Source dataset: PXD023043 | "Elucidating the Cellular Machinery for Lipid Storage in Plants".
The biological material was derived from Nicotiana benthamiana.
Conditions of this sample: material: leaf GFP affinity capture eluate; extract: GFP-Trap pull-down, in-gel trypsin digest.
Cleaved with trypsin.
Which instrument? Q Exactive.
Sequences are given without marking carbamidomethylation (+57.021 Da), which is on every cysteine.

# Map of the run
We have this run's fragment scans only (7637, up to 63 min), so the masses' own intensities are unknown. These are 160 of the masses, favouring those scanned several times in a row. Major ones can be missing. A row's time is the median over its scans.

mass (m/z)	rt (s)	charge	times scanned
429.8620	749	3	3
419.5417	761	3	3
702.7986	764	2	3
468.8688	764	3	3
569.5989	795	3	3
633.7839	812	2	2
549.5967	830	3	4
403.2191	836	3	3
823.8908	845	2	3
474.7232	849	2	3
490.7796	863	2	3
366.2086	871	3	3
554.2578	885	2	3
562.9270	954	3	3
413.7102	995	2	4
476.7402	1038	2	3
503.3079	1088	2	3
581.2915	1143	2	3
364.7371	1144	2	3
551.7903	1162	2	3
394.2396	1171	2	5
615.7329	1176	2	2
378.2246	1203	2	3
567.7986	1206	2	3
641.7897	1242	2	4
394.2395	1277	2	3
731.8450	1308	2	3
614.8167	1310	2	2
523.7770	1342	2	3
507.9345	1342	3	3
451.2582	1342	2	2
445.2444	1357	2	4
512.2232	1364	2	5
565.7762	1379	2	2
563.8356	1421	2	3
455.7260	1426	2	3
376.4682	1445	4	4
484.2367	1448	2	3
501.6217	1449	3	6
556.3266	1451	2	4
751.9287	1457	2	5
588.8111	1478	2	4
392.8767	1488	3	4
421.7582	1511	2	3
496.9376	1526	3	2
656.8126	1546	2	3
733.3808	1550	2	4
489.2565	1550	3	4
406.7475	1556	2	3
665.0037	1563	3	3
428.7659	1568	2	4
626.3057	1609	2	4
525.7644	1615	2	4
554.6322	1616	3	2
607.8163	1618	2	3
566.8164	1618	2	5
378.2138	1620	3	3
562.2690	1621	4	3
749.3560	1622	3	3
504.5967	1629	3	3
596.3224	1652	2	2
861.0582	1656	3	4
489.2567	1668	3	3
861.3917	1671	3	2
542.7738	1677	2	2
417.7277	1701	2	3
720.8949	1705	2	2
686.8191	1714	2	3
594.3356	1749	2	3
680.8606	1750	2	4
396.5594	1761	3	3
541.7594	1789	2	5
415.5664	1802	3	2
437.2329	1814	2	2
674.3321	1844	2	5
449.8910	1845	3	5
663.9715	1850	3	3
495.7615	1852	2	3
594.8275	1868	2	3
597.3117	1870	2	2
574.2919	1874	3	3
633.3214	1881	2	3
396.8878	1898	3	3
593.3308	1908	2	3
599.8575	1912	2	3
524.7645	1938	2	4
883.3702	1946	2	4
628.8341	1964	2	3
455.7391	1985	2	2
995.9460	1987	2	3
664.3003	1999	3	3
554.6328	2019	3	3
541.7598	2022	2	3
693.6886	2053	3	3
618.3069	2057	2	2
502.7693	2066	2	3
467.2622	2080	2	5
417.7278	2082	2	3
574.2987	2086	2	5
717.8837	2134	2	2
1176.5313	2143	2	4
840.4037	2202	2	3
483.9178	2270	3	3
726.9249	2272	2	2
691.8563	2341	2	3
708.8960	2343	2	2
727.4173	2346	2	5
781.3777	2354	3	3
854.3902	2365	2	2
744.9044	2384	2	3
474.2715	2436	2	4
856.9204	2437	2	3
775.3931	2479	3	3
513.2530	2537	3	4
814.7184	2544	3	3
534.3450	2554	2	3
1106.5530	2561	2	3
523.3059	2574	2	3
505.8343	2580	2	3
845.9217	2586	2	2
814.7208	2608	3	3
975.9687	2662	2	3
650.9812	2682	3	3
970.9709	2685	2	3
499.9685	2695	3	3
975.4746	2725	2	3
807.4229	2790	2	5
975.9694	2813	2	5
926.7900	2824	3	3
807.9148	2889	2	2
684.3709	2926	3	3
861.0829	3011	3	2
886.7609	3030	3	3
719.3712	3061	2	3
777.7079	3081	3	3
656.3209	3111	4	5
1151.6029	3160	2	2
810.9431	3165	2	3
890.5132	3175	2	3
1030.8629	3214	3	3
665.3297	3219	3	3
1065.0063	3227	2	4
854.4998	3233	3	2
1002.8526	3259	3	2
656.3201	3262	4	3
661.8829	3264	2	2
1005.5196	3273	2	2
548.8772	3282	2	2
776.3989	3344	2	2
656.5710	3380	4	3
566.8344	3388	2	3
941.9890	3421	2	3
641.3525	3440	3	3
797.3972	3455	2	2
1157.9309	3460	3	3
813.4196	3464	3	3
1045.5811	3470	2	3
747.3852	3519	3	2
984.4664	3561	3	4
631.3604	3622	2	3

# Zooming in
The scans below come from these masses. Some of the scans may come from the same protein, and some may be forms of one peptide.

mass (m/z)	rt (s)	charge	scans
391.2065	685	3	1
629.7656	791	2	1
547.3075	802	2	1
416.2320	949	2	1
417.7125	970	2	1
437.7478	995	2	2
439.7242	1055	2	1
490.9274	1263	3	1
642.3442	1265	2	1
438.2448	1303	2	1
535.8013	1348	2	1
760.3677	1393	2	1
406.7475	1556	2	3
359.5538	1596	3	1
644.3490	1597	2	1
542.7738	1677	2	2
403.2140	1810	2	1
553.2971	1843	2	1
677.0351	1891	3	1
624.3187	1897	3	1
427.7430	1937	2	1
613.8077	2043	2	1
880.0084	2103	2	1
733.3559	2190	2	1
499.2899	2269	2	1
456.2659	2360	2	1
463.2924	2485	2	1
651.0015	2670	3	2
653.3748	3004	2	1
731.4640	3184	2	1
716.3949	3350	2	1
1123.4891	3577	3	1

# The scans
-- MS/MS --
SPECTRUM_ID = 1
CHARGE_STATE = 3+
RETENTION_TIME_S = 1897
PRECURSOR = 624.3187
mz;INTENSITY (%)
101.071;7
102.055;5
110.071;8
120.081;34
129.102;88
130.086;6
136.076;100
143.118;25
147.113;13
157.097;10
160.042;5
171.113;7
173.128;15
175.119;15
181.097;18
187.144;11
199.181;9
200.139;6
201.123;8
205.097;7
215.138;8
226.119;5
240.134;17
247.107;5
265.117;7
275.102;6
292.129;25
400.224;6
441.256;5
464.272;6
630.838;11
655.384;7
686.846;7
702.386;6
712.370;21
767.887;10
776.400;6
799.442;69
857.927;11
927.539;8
What each peak is: 175.119 is y1, 702.386 is y6, 799.442 is y7, 400.224 is y7(2+), 927.539 is y8, 464.272 is y8(2+), 630.838 is y11(2+), 712.370 is y12(2+), 776.400 is y13(2+), 857.927 is y14(2+), 157.097 is b2, 767.887 is y13-17(2+), 129.102 is a2, 205.097 is internal-GF, 292.129 is internal-YQ, 101.071 is imm(Q), 102.055 is imm(E), 120.081 is imm(F), 136.076 is imm(Y)
Best hit: GVYQYGFEKPSAIQQR (99%)
Source protein: a variant or close relative of Eukaryotic initiation factor 4A-15 (Q40468, Nicotiana tabacum)

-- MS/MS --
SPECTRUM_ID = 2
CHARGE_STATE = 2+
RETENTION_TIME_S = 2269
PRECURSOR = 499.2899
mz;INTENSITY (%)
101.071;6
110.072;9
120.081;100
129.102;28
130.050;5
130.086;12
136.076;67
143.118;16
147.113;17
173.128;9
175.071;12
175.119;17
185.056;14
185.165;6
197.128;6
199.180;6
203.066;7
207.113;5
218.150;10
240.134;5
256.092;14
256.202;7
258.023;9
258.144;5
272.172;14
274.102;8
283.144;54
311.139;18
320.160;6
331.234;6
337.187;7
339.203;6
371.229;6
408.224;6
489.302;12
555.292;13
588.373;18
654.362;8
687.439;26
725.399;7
What each peak is: 147.113 is y1, 218.150 is y2, 331.234 is y3, 489.302 is y5, 588.373 is y6, 687.439 is y7, 311.139 is b2, 129.102 is y1-18, 130.086 is y1-17, 283.144 is a2, 240.134 is internal-VSA-18, 258.144 is internal-VSA, 371.229 is internal-VSAL, 120.081 is imm(F), 136.076 is imm(Y)
Best hit: FYVVSALAK (99%)
Source protein: Uncharacterized protein LOC104243413 (LOC104243413, A0A1U7YCC5, Nicotiana sylvestris)

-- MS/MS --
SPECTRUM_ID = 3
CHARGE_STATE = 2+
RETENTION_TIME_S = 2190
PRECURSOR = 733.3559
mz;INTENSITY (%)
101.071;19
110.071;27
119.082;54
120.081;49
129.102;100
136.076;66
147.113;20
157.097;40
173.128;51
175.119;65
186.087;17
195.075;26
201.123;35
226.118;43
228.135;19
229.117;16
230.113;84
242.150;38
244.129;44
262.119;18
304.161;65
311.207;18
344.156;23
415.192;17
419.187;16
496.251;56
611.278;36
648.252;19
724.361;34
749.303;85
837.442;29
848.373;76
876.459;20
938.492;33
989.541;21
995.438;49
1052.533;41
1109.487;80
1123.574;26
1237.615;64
What each peak is: 175.119 is y1, 304.161 is y2, 419.187 is y3, 648.252 is y5, 749.303 is y6, 848.373 is y7, 995.438 is y8, 1109.487 is y9, 157.097 is b2, 244.129 is b3, 226.118 is b3-18, 129.102 is a2, 173.128 is internal-SI-28, 201.123 is internal-SI, 228.135 is internal-IN, 262.119 is internal-NF, 120.081 is imm(F)
Best hit: GVSINFVTNDDER (90%)
Source protein: a variant or close relative of Eukaryotic initiation factor 4A-15 (Q40468, Nicotiana tabacum)

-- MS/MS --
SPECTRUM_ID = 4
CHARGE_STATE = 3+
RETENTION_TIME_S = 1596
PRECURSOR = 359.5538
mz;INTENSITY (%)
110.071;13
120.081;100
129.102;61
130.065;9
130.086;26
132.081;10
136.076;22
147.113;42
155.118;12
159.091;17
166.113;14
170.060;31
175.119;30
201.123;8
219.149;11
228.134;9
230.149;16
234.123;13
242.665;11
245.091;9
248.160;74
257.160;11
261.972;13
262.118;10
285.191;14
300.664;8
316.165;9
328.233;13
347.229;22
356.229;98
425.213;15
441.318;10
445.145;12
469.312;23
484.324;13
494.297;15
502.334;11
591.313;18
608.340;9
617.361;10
What each peak is: 147.113 is y1, 248.160 is y2, 347.229 is y3, 494.297 is y4, 608.340 is y5, 285.191 is b3, 356.229 is b4, 469.312 is b5, 129.102 is y1-18, 130.086 is y1-17, 230.149 is y2-18, 591.313 is y5-17, 328.233 is a4, 441.318 is a5, 201.123 is internal-VT, 228.134 is internal-IN, 234.123 is internal-NF-28, 262.118 is internal-NF, 120.081 is imm(F)
Best hit: KGVAINFVTK (99%)
Source protein: Eukaryotic initiation factor 4A-15 (Q40468, Nicotiana tabacum)

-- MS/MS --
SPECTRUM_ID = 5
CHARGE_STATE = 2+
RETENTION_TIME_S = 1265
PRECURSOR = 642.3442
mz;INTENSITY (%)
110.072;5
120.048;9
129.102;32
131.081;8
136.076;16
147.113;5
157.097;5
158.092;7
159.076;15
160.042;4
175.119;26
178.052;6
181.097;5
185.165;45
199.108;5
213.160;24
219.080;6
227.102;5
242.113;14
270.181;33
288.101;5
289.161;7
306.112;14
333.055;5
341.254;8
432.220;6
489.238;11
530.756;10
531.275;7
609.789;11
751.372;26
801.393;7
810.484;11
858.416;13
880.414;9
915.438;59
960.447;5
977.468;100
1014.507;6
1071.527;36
What each peak is: 175.119 is y1, 289.161 is y2, 801.393 is y8, 858.416 is y9, 915.438 is y10, 1014.507 is y11, 1071.527 is y12, 213.160 is b2, 270.181 is b3, 158.092 is y1-17, 185.165 is a2, 129.102 is internal-GV-28, 157.097 is internal-GV
Best hit: VIGVGGGGNNAVNR (99%)
Source protein: Cell division protein FtsZ homolog 1, chloroplastic-like (LOC104216654, A0A1U7VFC9, Nicotiana sylvestris)
Apparently also in the isolation window: SAM(ox)PEGYVQER, 2+, precursor 641.79. Ions: 159.076 is b2, 306.112 is b3, 432.220 is y3, 751.372 is y6, 880.414 is y7, 977.468 is y8

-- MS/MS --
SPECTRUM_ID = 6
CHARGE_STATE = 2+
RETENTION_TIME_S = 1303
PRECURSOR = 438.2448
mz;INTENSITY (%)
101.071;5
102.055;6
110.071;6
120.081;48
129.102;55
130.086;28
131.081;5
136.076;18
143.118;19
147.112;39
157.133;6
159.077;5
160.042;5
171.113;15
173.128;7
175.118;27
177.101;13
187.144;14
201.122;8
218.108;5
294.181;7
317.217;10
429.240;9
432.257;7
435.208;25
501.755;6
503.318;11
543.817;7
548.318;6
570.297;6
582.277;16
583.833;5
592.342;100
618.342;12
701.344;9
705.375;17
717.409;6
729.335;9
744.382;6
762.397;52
What each peak is: 147.112 is y1, 317.217 is y3, 503.318 is y5, 618.342 is y6, 705.375 is y7, 762.397 is y8, 171.113 is b2, 129.102 is y1-18, 130.086 is y1-17, 744.382 is y8-18, 143.118 is a2, 429.240 is parent-18(2+)
Best hit: LGSDSVGIK (99%)
Source protein: Cytochrome b561 and DOMON domain-containing protein (LOC104224823, A0A1U7WC68, Nicotiana sylvestris)

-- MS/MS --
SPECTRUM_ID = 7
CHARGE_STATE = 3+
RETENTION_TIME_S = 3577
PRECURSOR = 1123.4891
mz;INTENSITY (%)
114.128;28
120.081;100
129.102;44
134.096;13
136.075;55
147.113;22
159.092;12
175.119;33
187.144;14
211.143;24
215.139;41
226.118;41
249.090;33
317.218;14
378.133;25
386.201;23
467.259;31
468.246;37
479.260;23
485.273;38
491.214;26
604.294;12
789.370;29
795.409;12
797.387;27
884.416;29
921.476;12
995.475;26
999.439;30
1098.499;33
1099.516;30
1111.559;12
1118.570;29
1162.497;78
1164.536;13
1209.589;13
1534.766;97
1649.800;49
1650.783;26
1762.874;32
What each peak is: 147.113 is y1, 317.218 is y3, 797.387 is y7, 884.416 is y8, 999.439 is y9, 1162.497 is y10, 249.090 is b2, 378.133 is b3, 491.214 is b4, 604.294 is b5, 789.370 is b7, 129.102 is y1-18, 120.081 is imm(F), 136.075 is imm(Y)
Best hit: M(ox)TELLNAEGQDFFTSYDEVYDSFDAM(ox)GLK (90%)
Source protein: a variant or close relative of Eukaryotic initiation factor 4A-15 (Q40468, Nicotiana tabacum)

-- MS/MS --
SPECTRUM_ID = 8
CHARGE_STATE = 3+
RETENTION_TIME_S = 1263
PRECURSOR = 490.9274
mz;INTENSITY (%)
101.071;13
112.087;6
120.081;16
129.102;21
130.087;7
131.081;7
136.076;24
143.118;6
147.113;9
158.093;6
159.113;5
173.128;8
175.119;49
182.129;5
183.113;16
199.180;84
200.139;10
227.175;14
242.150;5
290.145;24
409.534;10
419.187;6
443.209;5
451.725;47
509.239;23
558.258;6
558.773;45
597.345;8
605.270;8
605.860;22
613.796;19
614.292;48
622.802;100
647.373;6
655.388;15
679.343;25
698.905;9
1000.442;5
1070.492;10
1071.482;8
What each peak is: 175.119 is y1, 290.145 is y2, 419.187 is y3, 451.725 is y7(2+), 509.239 is y8(2+), 558.773 is y9(2+), 622.802 is y10(2+), 679.343 is y11(2+), 227.175 is b2, 158.093 is y1-17, 558.258 is y4-17, 443.209 is y7-17(2+), 1000.442 is y8-17, 613.796 is y10-18(2+), 614.292 is y10-17(2+), 199.180 is a2, 242.150 is internal-IQ, 101.071 is imm(Q), 112.087 is imm(R-17)
Best hit: IIQVDNNVREDR (99%)
Source protein: Protein transport protein Sec61 subunit alpha (LOC104247866, A0A1U7YJZ0, Nicotiana sylvestris)

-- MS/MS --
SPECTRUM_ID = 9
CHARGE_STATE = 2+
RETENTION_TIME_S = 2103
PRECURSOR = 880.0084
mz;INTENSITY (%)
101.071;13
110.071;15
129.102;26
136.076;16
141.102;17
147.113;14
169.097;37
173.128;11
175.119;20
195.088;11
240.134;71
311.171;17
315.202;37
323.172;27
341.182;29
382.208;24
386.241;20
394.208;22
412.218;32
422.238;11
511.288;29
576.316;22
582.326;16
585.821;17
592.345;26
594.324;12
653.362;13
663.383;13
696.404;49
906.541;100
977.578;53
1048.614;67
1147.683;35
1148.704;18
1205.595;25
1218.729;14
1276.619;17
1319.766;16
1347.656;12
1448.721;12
What each peak is: 147.113 is y1, 315.202 is y3, 386.241 is y4, 696.404 is y8, 906.541 is y10, 977.578 is y11, 1048.614 is y12, 1147.683 is y13, 1218.729 is y14, 1319.766 is y15, 129.102 is y1-18, 511.288 is y6-17, 582.326 is y7-17, 422.238 is b5-18, 594.324 is b7-18, 173.128 is a2, 141.102 is internal-PA-28, 169.097 is internal-PA, 240.134 is internal-PAA, 311.171 is internal-PAAA, 341.182 is internal-PAAT, 382.208 is internal-PAAAA, 412.218 is internal-PAATA
Best hit: SIPAATAVAAPIPAAAAPAK (99%)
Source protein: Dihydrolipoamide acetyltransferase component of pyruvate dehydrogenase complex (LOC107764742, A0A1S3XFZ4, Nicotiana tabacum)

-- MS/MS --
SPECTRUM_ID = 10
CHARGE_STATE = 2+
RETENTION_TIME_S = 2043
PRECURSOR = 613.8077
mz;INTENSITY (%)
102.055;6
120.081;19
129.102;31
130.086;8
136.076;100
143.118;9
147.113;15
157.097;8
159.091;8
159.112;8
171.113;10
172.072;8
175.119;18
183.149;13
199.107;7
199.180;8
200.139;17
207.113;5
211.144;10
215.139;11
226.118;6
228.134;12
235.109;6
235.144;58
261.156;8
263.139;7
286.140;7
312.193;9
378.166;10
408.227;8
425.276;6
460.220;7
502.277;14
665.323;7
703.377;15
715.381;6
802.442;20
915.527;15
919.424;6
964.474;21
What each peak is: 147.113 is y1, 261.156 is y2, 408.227 is y3, 665.323 is y5, 964.474 is y8, 263.139 is b2, 378.166 is b3, 129.102 is y1-18, 130.086 is y1-17, 235.144 is a2, 286.140 is internal-VDA, 102.055 is imm(E), 120.081 is imm(F), 136.076 is imm(Y)
Best hit: YVDAIQEFNK (99%)
Source protein: Eukaryotic translation initiation factor 3 subunit L (LOC104230924, A0A1U7X6P0, Nicotiana sylvestris)

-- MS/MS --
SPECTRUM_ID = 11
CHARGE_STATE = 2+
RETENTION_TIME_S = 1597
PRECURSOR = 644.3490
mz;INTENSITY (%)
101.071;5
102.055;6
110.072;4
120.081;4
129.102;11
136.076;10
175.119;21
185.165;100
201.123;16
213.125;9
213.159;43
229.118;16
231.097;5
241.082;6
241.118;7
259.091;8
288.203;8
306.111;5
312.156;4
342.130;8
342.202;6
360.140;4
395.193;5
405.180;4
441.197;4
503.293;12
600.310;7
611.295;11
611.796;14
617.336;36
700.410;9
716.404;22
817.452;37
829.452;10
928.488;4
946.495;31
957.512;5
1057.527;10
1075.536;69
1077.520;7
What each peak is: 175.119 is y1, 288.203 is y2, 503.293 is y4, 617.336 is y5, 716.404 is y6, 817.452 is y7, 946.495 is y8, 1075.536 is y9, 213.159 is b2, 342.202 is b3, 600.310 is y5-17, 928.488 is y8-18, 1057.527 is y9-18, 185.165 is a2, 201.123 is internal-TV, 229.118 is internal-VE, 231.097 is internal-ET, 241.082 is internal-EE-18, 259.091 is internal-EE, 342.130 is internal-EET-18, 360.140 is internal-EET, 101.071 is imm(Q), 102.055 is imm(E)
Best hit: LVEETVNSQLR (99%)
Source protein: Eukaryotic translation initiation factor 3 subunit L (LOC104230924, A0A1U7X6P0, Nicotiana sylvestris)

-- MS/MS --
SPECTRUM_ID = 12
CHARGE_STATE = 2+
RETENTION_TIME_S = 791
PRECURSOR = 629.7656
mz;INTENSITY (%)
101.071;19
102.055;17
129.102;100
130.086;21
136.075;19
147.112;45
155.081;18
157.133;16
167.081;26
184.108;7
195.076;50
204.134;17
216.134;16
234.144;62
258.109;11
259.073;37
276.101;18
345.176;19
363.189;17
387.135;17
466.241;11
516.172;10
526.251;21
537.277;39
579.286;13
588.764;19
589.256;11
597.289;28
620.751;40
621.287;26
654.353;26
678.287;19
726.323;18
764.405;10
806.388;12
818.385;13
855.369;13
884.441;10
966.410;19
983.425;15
What each peak is: 147.112 is y1, 234.144 is y2, 363.189 is y3, 526.251 is y4, 597.289 is y5, 726.323 is y6, 855.369 is y7, 983.425 is y8, 276.101 is b2, 129.102 is y1-18, 130.086 is y1-17, 216.134 is y2-18, 345.176 is y3-18, 579.286 is y5-18, 966.410 is y8-17, 259.073 is b2-17, 387.135 is b3-17, 516.172 is b4-17, 101.071 is a1, 620.751 is parent-18(2+), 258.109 is internal-QE, 102.055 is imm(E), 136.075 is imm(Y)
Best hit: QM(ox)QEEAYESK (99%)
Source protein: Uncharacterized protein LOC104249972 (LOC104249972, A0A1U7Z1N9, Nicotiana sylvestris)

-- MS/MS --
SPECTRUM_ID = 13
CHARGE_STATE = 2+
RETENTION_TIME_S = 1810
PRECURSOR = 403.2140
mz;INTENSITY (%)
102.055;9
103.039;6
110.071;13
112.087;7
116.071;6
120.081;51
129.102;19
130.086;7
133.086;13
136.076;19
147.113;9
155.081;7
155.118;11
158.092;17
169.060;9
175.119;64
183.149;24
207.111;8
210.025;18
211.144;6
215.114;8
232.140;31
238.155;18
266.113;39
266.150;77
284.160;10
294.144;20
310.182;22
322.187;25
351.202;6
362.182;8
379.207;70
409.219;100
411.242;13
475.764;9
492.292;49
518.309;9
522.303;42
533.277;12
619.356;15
What each peak is: 175.119 is y1, 322.187 is y2, 409.219 is y3, 522.303 is y4, 619.356 is y5, 310.182 is y5(2+), 158.092 is y1-17, 169.060 is b2-18, 266.113 is b3-18, 102.055 is a1, 155.081 is internal-GP, 183.149 is internal-PL-28, 211.144 is internal-PL, 112.087 is imm(R-17), 120.081 is imm(F)
Best hit: EGPLSFR (99%)
Source protein: Cytochrome b561 and DOMON domain-containing protein (LOC104224823, A0A1U7WC68, Nicotiana sylvestris)

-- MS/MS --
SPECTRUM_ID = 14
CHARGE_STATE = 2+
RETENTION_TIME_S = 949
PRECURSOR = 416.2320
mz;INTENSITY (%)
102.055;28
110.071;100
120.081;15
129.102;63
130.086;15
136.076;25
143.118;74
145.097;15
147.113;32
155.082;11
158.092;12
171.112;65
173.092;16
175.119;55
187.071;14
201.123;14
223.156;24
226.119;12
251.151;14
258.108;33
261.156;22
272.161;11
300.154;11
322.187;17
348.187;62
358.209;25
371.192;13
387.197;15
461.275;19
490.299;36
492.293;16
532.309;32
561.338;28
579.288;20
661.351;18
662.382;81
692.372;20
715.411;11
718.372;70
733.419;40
What each peak is: 147.113 is y1, 261.156 is y2, 348.187 is y3, 461.275 is y4, 532.309 is y5, 661.351 is y6, 718.372 is y7, 171.112 is b2, 300.154 is b3, 371.192 is b4, 129.102 is y1-18, 130.086 is y1-17, 143.118 is a2, 272.161 is a3, 258.108 is internal-GEA, 102.055 is imm(E)
Best hit: LGEAISNK (99%)
Source protein: Uncharacterized protein LOC104243413 (LOC104243413, A0A1U7YCC5, Nicotiana sylvestris)

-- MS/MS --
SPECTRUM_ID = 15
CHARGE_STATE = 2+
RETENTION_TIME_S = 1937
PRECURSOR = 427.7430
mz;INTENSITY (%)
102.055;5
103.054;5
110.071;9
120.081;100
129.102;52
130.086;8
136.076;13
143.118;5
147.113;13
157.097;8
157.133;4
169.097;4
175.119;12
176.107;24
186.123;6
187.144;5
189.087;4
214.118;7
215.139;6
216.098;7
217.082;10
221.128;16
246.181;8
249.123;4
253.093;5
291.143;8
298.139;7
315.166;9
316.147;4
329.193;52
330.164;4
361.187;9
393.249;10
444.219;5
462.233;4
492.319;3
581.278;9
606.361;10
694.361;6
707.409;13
What each peak is: 147.113 is y1, 246.181 is y2, 393.249 is y3, 492.319 is y4, 606.361 is y5, 707.409 is y6, 249.123 is b2, 462.233 is b4, 129.102 is y1-18, 130.086 is y1-17, 444.219 is b4-18, 221.128 is a2, 315.166 is internal-TNV, 361.187 is internal-NVF, 120.081 is imm(F)
Best hit: FTNVFVK (99%)
Source protein: Polyadenylate-binding protein (LOC104219259, A0A1U7W1T0, Nicotiana sylvestris)

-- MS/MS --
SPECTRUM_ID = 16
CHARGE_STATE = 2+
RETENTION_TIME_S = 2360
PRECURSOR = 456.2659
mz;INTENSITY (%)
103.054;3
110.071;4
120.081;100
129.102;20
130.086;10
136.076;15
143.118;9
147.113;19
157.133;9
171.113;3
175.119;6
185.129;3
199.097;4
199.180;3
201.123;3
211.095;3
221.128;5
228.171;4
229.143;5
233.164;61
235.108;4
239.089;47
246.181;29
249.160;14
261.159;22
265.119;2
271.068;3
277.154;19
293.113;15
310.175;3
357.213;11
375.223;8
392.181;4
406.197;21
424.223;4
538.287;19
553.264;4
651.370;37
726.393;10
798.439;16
What each peak is: 147.113 is y1, 246.181 is y2, 375.223 is y3, 538.287 is y4, 651.370 is y5, 798.439 is y6, 261.159 is b2, 129.102 is y1-18, 130.086 is y1-17, 228.171 is y2-18, 357.213 is y3-18, 233.164 is a2, 249.160 is internal-LY-28, 265.119 is internal-YE-28, 277.154 is internal-LY, 293.113 is internal-YE, 392.181 is internal-YEV, 406.197 is internal-LYE, 424.223 is internal-FLY, 553.264 is internal-FLYE, 120.081 is imm(F), 136.076 is imm(Y)
Best hit: LFLYEVK (99%)
Source protein: Eukaryotic translation initiation factor 3 subunit L (LOC104230924, A0A1U7X6P0, Nicotiana sylvestris)

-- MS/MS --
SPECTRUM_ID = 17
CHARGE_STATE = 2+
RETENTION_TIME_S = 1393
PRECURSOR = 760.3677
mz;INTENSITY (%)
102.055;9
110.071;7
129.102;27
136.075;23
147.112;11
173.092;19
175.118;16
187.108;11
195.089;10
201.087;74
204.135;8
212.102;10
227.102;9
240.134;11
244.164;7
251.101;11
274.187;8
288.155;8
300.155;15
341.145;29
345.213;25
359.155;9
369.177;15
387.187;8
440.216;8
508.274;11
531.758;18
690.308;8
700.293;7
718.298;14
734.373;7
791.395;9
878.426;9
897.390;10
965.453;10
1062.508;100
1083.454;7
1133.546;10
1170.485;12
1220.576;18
What each peak is: 147.112 is y1, 345.213 is y3, 508.274 is y4, 734.373 is y6, 791.395 is y7, 878.426 is y8, 965.453 is y9, 1062.508 is y10, 531.758 is y10(2+), 1133.546 is y11, 1220.576 is y12, 201.087 is b2, 300.155 is b3, 387.187 is b4, 129.102 is y1-18, 369.177 is b4-18, 440.216 is b5-18, 173.092 is a2, 187.108 is internal-VS, 227.102 is internal-PE, 102.055 is imm(E), 136.075 is imm(Y)
Best hit: AEVSAPSSGPEYPTK (99%)
Source protein: Thioredoxin-like protein HCF164, chloroplastic (LOC104227986, A0A1U7WVG0, Nicotiana sylvestris)

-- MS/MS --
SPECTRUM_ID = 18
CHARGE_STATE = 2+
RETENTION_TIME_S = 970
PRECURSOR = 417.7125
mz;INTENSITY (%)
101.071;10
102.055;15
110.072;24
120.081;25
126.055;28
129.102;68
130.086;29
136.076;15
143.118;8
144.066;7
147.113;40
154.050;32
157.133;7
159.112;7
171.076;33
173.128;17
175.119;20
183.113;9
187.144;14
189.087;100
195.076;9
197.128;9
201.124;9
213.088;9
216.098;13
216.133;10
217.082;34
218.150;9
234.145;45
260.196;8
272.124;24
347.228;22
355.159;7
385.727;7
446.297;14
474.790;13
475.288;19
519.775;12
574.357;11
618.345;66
What each peak is: 147.113 is y1, 234.145 is y2, 347.228 is y3, 446.297 is y4, 618.345 is y6, 217.082 is b2, 129.102 is y1-18, 130.086 is y1-17, 216.133 is y2-18, 189.087 is a2, 173.128 is internal-LS-28, 183.113 is internal-LS-18, 201.124 is internal-LS, 272.124 is internal-GDV, 102.055 is imm(E)
Best hit: SEGDVLSK (99%)
Source protein: Dihydrolipoamide acetyltransferase component of pyruvate dehydrogenase complex (LOC107764742, A0A1S3XFZ4, Nicotiana tabacum)

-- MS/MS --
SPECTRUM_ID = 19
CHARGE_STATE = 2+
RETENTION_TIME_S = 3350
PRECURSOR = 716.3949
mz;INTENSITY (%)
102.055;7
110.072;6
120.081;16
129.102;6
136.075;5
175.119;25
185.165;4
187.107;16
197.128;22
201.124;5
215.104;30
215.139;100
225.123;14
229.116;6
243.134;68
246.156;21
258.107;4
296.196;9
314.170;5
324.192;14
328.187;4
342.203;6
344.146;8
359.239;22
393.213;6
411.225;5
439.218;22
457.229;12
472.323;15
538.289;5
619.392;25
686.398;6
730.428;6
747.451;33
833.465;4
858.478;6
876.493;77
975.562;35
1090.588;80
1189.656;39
What each peak is: 175.119 is y1, 246.156 is y2, 359.239 is y3, 472.323 is y4, 619.392 is y5, 747.451 is y6, 876.493 is y7, 975.562 is y8, 1090.588 is y9, 1189.656 is y10, 243.134 is b2, 342.203 is b3, 457.229 is b4, 730.428 is y6-17, 858.478 is y7-18, 225.123 is b2-18, 324.192 is b3-18, 439.218 is b4-18, 538.289 is b5-18, 102.055 is a1, 215.139 is a2, 187.107 is internal-VD-28, 215.104 is internal-VD, 258.107 is internal-EQ, 314.170 is internal-VDV, 328.187 is internal-LVD, 344.146 is internal-DVE, 120.081 is imm(F)
Best hit: ELVDVEQFLLAR (99%)
Source protein: Carbamoyl phosphate synthase arginine-specific large chain, chloroplastic (LOC104229125, A0A1U7WN60, Nicotiana sylvestris)

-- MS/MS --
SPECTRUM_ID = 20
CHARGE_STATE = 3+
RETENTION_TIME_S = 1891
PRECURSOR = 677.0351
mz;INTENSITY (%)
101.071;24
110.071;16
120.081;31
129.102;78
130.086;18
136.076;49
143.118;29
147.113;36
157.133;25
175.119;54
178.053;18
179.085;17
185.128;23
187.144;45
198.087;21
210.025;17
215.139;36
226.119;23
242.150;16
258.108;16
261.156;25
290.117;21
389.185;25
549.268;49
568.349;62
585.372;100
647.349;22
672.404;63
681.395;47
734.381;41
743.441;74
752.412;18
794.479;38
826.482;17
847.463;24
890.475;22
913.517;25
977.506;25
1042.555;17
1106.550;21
What each peak is: 175.119 is y1, 585.372 is y5, 672.404 is y6, 743.441 is y7, 890.475 is y8, 977.506 is y9, 1106.550 is y10, 185.128 is b2, 681.395 is b7, 794.479 is b8, 568.349 is y5-17, 826.482 is y8-64, 1042.555 is y10-64, 157.133 is a2, 187.144 is internal-TL-28, 215.139 is internal-TL, 242.150 is internal-IQ, 258.108 is internal-QE, 101.071 is imm(Q)
Best hit: LADKGPVIQESM(ox)ASPVTLR as its M+1 isotope (99%)
Source protein: Cell division protein FtsZ homolog 1, chloroplastic-like (LOC104216654, A0A1U7VFC9, Nicotiana sylvestris)

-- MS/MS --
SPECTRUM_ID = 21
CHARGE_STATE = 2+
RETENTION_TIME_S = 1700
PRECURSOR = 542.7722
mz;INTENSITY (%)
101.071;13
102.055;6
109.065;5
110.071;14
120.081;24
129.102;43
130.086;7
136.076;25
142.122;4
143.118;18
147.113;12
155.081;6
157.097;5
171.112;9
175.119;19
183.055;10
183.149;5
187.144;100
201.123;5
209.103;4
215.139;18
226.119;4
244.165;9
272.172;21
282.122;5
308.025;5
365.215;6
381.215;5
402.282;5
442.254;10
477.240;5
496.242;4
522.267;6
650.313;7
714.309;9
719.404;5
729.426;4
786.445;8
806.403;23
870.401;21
What each peak is: 147.113 is y1, 381.215 is y3, 496.242 is y4, 714.309 is y6, 870.401 is y8, 215.139 is b2, 129.102 is y1-18, 130.086 is y1-17, 650.313 is y6-64, 806.403 is y8-64, 187.144 is a2, 244.165 is a3, 143.118 is internal-IG-28, 157.097 is internal-GV, 171.112 is internal-IG, 120.081 is imm(F)
Best hit: TIGVAM(ox)DFSK (99%)
Source protein: Uncharacterized protein C167.05-like (LOC104232279, A0A1U7WV12, Nicotiana sylvestris)

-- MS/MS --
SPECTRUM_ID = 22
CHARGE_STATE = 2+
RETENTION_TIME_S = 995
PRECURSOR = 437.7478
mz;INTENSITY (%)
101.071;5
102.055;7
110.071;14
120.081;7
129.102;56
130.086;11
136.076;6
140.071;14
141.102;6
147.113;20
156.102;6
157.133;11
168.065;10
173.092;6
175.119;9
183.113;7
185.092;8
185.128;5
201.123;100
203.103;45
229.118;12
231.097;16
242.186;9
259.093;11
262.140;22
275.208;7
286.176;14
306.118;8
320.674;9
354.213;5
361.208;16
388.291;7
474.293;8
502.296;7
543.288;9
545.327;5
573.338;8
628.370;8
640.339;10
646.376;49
What each peak is: 147.113 is y1, 275.208 is y2, 388.291 is y3, 646.376 is y5, 229.118 is b2, 129.102 is y1-18, 130.086 is y1-17, 628.370 is y5-18, 201.123 is a2, 102.055 is imm(E)
Best hit: DIEELKK (60%); alternatively other (40%)

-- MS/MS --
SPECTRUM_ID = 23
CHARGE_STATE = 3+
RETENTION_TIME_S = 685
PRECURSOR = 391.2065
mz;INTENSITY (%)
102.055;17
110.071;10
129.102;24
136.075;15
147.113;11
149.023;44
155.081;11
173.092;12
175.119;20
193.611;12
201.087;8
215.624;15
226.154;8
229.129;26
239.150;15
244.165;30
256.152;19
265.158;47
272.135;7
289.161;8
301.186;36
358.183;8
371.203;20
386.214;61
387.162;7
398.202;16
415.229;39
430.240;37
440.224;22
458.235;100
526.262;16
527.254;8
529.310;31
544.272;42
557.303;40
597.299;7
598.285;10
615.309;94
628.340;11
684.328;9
What each peak is: none
Best hit: no peptide assigned

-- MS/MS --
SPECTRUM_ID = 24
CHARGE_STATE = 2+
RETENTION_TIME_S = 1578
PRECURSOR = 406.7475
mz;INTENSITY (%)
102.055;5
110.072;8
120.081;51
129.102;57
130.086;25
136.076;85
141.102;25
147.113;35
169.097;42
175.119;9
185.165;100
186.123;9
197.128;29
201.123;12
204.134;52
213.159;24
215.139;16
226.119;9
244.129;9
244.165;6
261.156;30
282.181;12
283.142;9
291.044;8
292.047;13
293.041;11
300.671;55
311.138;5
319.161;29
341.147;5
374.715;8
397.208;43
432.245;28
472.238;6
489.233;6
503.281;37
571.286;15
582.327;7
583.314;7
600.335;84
What each peak is: none
Best hit: not identified

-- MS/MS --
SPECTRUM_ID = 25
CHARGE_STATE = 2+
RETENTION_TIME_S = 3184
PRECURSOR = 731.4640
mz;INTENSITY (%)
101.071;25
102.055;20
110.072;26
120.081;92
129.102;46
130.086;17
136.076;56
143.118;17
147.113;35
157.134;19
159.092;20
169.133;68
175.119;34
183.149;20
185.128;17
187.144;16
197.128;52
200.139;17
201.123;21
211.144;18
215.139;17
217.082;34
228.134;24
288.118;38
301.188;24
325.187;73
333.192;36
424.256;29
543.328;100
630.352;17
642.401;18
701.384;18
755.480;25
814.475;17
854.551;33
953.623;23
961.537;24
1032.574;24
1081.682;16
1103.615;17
What each peak is: 147.113 is y1, 333.192 is y2, 543.328 is y4, 642.401 is y5, 755.480 is y6, 854.551 is y7, 953.623 is y8, 1081.682 is y9, 185.128 is b2, 129.102 is y1-18, 130.086 is y1-17, 157.134 is a2, 325.187 is internal-PVQ, 424.256 is internal-PVQV, 101.071 is imm(Q), 159.092 is imm(W)
Best hit: LAPVQVVIVPIWK (99%)
Source protein: proline--tRNA ligase (LOC104236076, A0A1U7XF00, Nicotiana sylvestris)

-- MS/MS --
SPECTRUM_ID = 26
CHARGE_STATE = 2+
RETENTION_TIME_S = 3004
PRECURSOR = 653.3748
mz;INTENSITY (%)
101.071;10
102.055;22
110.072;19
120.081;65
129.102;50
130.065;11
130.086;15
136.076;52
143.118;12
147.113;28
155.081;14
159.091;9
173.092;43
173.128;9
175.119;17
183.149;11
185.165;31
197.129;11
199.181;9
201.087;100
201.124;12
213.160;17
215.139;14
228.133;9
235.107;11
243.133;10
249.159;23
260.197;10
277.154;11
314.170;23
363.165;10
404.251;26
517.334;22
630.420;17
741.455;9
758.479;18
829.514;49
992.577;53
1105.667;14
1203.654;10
What each peak is: 147.113 is y1, 260.197 is y2, 404.251 is y4, 517.334 is y5, 630.420 is y6, 758.479 is y7, 829.514 is y8, 992.577 is y9, 1105.667 is y10, 201.087 is b2, 314.170 is b3, 129.102 is y1-18, 130.086 is y1-17, 741.455 is y7-17, 173.092 is a2, 173.128 is internal-SL-28, 201.124 is internal-SL, 215.139 is internal-EI-28, 235.107 is internal-YA, 243.133 is internal-EI, 249.159 is internal-IY-28, 277.154 is internal-IY, 363.165 is internal-YAQ, 101.071 is imm(Q), 102.055 is imm(E), 136.076 is imm(Y)
Best hit: AEIYAQLLGSLK (99%)
Source protein: Large ribosomal subunit protein uL10c (RPL10, O80362, Nicotiana tabacum)

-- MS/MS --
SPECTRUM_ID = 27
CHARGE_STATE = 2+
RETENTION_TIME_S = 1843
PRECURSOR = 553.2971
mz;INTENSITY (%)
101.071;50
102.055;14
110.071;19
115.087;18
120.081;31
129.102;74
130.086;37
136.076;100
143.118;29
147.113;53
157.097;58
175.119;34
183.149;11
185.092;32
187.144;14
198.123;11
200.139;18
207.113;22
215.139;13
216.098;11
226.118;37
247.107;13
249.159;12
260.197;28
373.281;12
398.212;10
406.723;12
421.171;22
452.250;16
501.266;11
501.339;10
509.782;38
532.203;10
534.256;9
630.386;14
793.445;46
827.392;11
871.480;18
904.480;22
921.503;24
What each peak is: 147.113 is y1, 260.197 is y2, 373.281 is y3, 501.339 is y4, 630.386 is y5, 793.445 is y6, 921.503 is y7, 509.782 is y8(2+), 185.092 is b2, 129.102 is y1-18, 130.086 is y1-17, 904.480 is y7-17, 452.250 is y7-18(2+), 501.266 is y8-17(2+), 157.097 is a2, 198.123 is internal-PQ-28, 226.118 is internal-PQ, 421.171 is internal-QYE, 534.256 is internal-YEQI, 101.071 is imm(Q), 102.055 is imm(E), 136.076 is imm(Y)
Best hit: SPQYEQILK (99%)
Source protein: Eukaryotic translation initiation factor 3 subunit L (LOC104230924, A0A1U7X6P0, Nicotiana sylvestris)

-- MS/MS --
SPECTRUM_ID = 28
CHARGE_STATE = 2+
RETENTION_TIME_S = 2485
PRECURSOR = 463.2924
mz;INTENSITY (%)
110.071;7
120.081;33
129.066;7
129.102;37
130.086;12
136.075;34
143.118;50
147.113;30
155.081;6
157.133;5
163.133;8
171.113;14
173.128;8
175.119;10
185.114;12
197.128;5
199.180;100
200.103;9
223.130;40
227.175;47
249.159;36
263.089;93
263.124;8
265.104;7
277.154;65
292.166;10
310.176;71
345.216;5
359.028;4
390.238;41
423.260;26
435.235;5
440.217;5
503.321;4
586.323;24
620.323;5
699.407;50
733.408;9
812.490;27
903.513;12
What each peak is: 147.113 is y1, 310.176 is y2, 423.260 is y3, 586.323 is y4, 699.407 is y5, 812.490 is y6, 227.175 is b2, 503.321 is b4, 129.102 is y1-18, 130.086 is y1-17, 292.166 is y2-18, 199.180 is a2, 249.159 is internal-LY-28, 277.154 is internal-LY, 390.238 is internal-LLY, 440.217 is internal-YIY, 136.075 is imm(Y)
Best hit: ILLYIYK (99%)
Source protein: Eukaryotic translation initiation factor 3 subunit L (LOC104230924, A0A1U7X6P0, Nicotiana sylvestris)

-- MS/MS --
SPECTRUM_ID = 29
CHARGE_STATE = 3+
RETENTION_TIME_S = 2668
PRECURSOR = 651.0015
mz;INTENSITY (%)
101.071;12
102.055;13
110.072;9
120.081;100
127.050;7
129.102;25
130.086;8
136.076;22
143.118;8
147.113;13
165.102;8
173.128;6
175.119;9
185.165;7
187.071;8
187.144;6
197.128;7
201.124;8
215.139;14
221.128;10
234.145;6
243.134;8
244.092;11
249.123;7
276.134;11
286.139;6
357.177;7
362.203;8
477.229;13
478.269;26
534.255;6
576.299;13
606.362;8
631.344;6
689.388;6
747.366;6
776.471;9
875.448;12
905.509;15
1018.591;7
What each peak is: 147.113 is y1, 234.145 is y2, 478.269 is y4, 606.362 is y5, 776.471 is y7, 905.509 is y8, 1018.591 is y9, 631.344 is y11(2+), 129.102 is y1-18, 130.086 is y1-17, 215.139 is internal-EL-28, 243.134 is internal-EL, 244.092 is internal-DQ, 276.134 is internal-FQ, 357.177 is internal-LDQ, 101.071 is imm(Q), 102.055 is imm(E), 120.081 is imm(F)
Best hit: GDFQELDQIEAVKPFSK (99%)
Source protein: 2-hydroxyacyl-CoA lyase (LOC104211662, A0A1U7V9V6, Nicotiana sylvestris)

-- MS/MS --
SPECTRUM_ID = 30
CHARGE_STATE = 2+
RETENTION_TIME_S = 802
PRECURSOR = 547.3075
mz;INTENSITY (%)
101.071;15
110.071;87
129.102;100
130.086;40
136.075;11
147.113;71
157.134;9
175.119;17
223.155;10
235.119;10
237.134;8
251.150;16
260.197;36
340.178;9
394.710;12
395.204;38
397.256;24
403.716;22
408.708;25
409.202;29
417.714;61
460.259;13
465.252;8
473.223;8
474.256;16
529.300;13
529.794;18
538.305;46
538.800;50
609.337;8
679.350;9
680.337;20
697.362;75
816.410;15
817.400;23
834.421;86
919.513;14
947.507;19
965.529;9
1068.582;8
What each peak is: 147.113 is y1, 260.197 is y2, 397.256 is y3, 609.337 is y5, 697.362 is b6, 834.421 is b7, 417.714 is b7(2+), 947.507 is b8, 474.256 is b8(2+), 129.102 is y1-18, 130.086 is y1-17, 679.350 is b6-18, 680.337 is b6-17, 340.178 is b6-18(2+), 816.410 is b7-18, 817.400 is b7-17, 408.708 is b7-18(2+), 409.202 is b7-17(2+), 465.252 is b8-18(2+), 101.071 is a1, 919.513 is a8, 538.305 is parent-18(2+), 538.800 is parent-17(2+), 223.155 is internal-HI-28, 251.150 is internal-HI, 110.071 is imm(H)
Best hit: QSLRPDHIK (99%)
Source protein: Eukaryotic initiation factor 4A-15 (Q40468, Nicotiana tabacum)

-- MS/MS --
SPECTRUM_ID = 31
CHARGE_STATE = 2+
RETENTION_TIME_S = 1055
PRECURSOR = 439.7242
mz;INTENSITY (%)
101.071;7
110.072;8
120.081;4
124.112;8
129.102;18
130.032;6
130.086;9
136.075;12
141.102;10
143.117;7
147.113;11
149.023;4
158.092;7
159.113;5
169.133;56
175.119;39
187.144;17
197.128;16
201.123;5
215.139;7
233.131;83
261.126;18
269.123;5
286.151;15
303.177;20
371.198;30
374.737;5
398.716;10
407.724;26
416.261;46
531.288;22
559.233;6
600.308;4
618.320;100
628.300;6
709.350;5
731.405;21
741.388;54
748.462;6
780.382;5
What each peak is: 175.119 is y1, 303.177 is y2, 416.261 is y3, 531.288 is y4, 618.320 is y5, 731.405 is y6, 261.126 is b2, 158.092 is y1-17, 286.151 is y2-17, 600.308 is y5-18, 197.128 is b2-64, 233.131 is a2, 407.724 is parent-64(2+), 201.123 is internal-LS, 101.071 is imm(Q)
Best hit: M(ox)LSDIQR (99%)
Source protein: Eukaryotic initiation factor 4A-15 (Q40468, Nicotiana tabacum)

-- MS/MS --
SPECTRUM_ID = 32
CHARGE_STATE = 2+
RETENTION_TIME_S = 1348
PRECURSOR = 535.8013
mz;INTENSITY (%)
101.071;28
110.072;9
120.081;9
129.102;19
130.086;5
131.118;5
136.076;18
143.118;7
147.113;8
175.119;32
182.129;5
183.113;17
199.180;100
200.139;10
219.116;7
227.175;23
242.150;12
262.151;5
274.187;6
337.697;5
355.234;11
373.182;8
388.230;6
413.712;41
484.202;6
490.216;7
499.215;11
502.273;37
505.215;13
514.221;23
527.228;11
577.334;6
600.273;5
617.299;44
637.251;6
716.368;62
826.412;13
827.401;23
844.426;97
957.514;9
What each peak is: 175.119 is y1, 274.187 is y2, 388.230 is y3, 502.273 is y4, 617.299 is y5, 716.368 is y6, 844.426 is y7, 957.514 is y8, 227.175 is b2, 355.234 is b3, 600.273 is y5-17, 826.412 is y7-18, 827.401 is y7-17, 413.712 is y7-18(2+), 199.180 is a2, 242.150 is internal-IQ, 101.071 is imm(Q)
Best hit: IIQVDNNVR (99%)
Source protein: Protein transport protein Sec61 subunit alpha (LOC104247866, A0A1U7YJZ0, Nicotiana sylvestris)

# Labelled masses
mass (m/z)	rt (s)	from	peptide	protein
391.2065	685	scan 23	unknown	-
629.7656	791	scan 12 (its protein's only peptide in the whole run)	QM(ox)QEEAYESK	Uncharacterized protein LOC104249972 (A0A1U7Z1N9) (rests on one peptide)
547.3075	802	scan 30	QSLRPDHIK	Eukaryotic initiation factor 4A-15 (Q40468)
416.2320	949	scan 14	LGEAISNK	Uncharacterized protein LOC104243413 (A0A1U7YCC5)
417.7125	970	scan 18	SEGDVLSK	Dihydrolipoamide acetyltransferase component of pyruvate dehydrogenase complex (A0A1S3XFZ4)
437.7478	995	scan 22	DIEELKK (uncertain)	-
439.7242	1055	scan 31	M(ox)LSDIQR	Eukaryotic initiation factor 4A-15 (Q40468)
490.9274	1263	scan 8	IIQVDNNVREDR	Protein transport protein Sec61 subunit alpha (A0A1U7YJZ0)
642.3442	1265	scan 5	VIGVGGGGNNAVNR	Cell division protein FtsZ homolog 1, chloroplastic-like (A0A1U7VFC9)
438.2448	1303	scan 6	LGSDSVGIK	Cytochrome b561 and DOMON domain-containing protein (A0A1U7WC68)
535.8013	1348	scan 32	IIQVDNNVR	Protein transport protein Sec61 subunit alpha (A0A1U7YJZ0)
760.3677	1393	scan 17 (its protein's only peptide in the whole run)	AEVSAPSSGPEYPTK	Thioredoxin-like protein HCF164, chloroplastic (A0A1U7WVG0) (rests on one peptide)
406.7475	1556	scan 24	unknown	-
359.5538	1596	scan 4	KGVAINFVTK	Eukaryotic initiation factor 4A-15 (Q40468)
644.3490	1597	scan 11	LVEETVNSQLR	Eukaryotic translation initiation factor 3 subunit L (A0A1U7X6P0)
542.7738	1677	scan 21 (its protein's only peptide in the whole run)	TIGVAM(ox)DFSK	Uncharacterized protein C167.05-like (A0A1U7WV12) (rests on one peptide)
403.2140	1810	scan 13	EGPLSFR	Cytochrome b561 and DOMON domain-containing protein (A0A1U7WC68)
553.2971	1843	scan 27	SPQYEQILK	Eukaryotic translation initiation factor 3 subunit L (A0A1U7X6P0)
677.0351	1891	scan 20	LADKGPVIQESM(ox)ASPVTLR as its M+1 isotope	Cell division protein FtsZ homolog 1, chloroplastic-like (A0A1U7VFC9)
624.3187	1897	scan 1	GVYQYGFEKPSAIQQR	a variant or close relative of Eukaryotic initiation factor 4A-15 (Q40468)
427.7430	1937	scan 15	FTNVFVK	Polyadenylate-binding protein (A0A1U7W1T0)
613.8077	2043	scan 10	YVDAIQEFNK	Eukaryotic translation initiation factor 3 subunit L (A0A1U7X6P0)
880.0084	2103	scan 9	SIPAATAVAAPIPAAAAPAK	Dihydrolipoamide acetyltransferase component of pyruvate dehydrogenase complex (A0A1S3XFZ4)
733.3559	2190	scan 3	GVSINFVTNDDER	a variant or close relative of Eukaryotic initiation factor 4A-15 (Q40468)
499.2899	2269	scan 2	FYVVSALAK	Uncharacterized protein LOC104243413 (A0A1U7YCC5)
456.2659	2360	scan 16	LFLYEVK	Eukaryotic translation initiation factor 3 subunit L (A0A1U7X6P0)
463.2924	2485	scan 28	ILLYIYK	Eukaryotic translation initiation factor 3 subunit L (A0A1U7X6P0)
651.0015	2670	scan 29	GDFQELDQIEAVKPFSK	2-hydroxyacyl-CoA lyase (A0A1U7V9V6)
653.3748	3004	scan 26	AEIYAQLLGSLK	RPL10
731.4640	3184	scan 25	LAPVQVVIVPIWK	proline--tRNA ligase (A0A1U7XF00)
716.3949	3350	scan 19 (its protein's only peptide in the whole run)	ELVDVEQFLLAR	Carbamoyl phosphate synthase arginine-specific large chain, chloroplastic (A0A1U7WN60) (rests on one peptide)
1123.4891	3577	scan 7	M(ox)TELLNAEGQDFFTSYDEVYDSFDAM(ox)GLK	a variant or close relative of Eukaryotic initiation factor 4A-15 (Q40468)

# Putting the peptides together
- Scans 1, 3, 4, 7, 30 and 31: 6 peptides of Eukaryotic initiation factor 4A-15 (Q40468, Nicotiana tabacum) or of its close relatives.
- Scans 2 and 14: 2 peptides of Uncharacterized protein LOC104243413 (LOC104243413, A0A1U7YCC5, Nicotiana sylvestris). These scans cover residues 96-104 and 315-322 of its 358 residues.
- Scans 5 and 20: 2 peptides of Cell division protein FtsZ homolog 1, chloroplastic-like (LOC104216654, A0A1U7VFC9, Nicotiana sylvestris). These scans cover residues 61-74 and 377-395 of its 413 residues.
- Scans 6 and 13: 2 peptides of Cytochrome b561 and DOMON domain-containing protein (LOC104224823, A0A1U7WC68, Nicotiana sylvestris). These scans cover residues 120-126 and 268-276 of its 399 residues.
- Scans 8 and 32: 2 peptides of Protein transport protein Sec61 subunit alpha (LOC104247866, A0A1U7YJZ0, Nicotiana sylvestris). These scans cover residues 101-112 of its 475 residues.
- Scans 9 and 18: 2 peptides of Dihydrolipoamide acetyltransferase component of pyruvate dehydrogenase complex (LOC107764742, A0A1S3XFZ4, Nicotiana tabacum). These scans cover residues 71-78 and 213-232 of its 465 residues.
- Scans 10, 11, 16, 27 and 28: 5 peptides of Eukaryotic translation initiation factor 3 subunit L (LOC104230924, A0A1U7X6P0, Nicotiana sylvestris). These scans cover residues 286-302, 310-318, 339-349 and 407-413 of its 517 residues.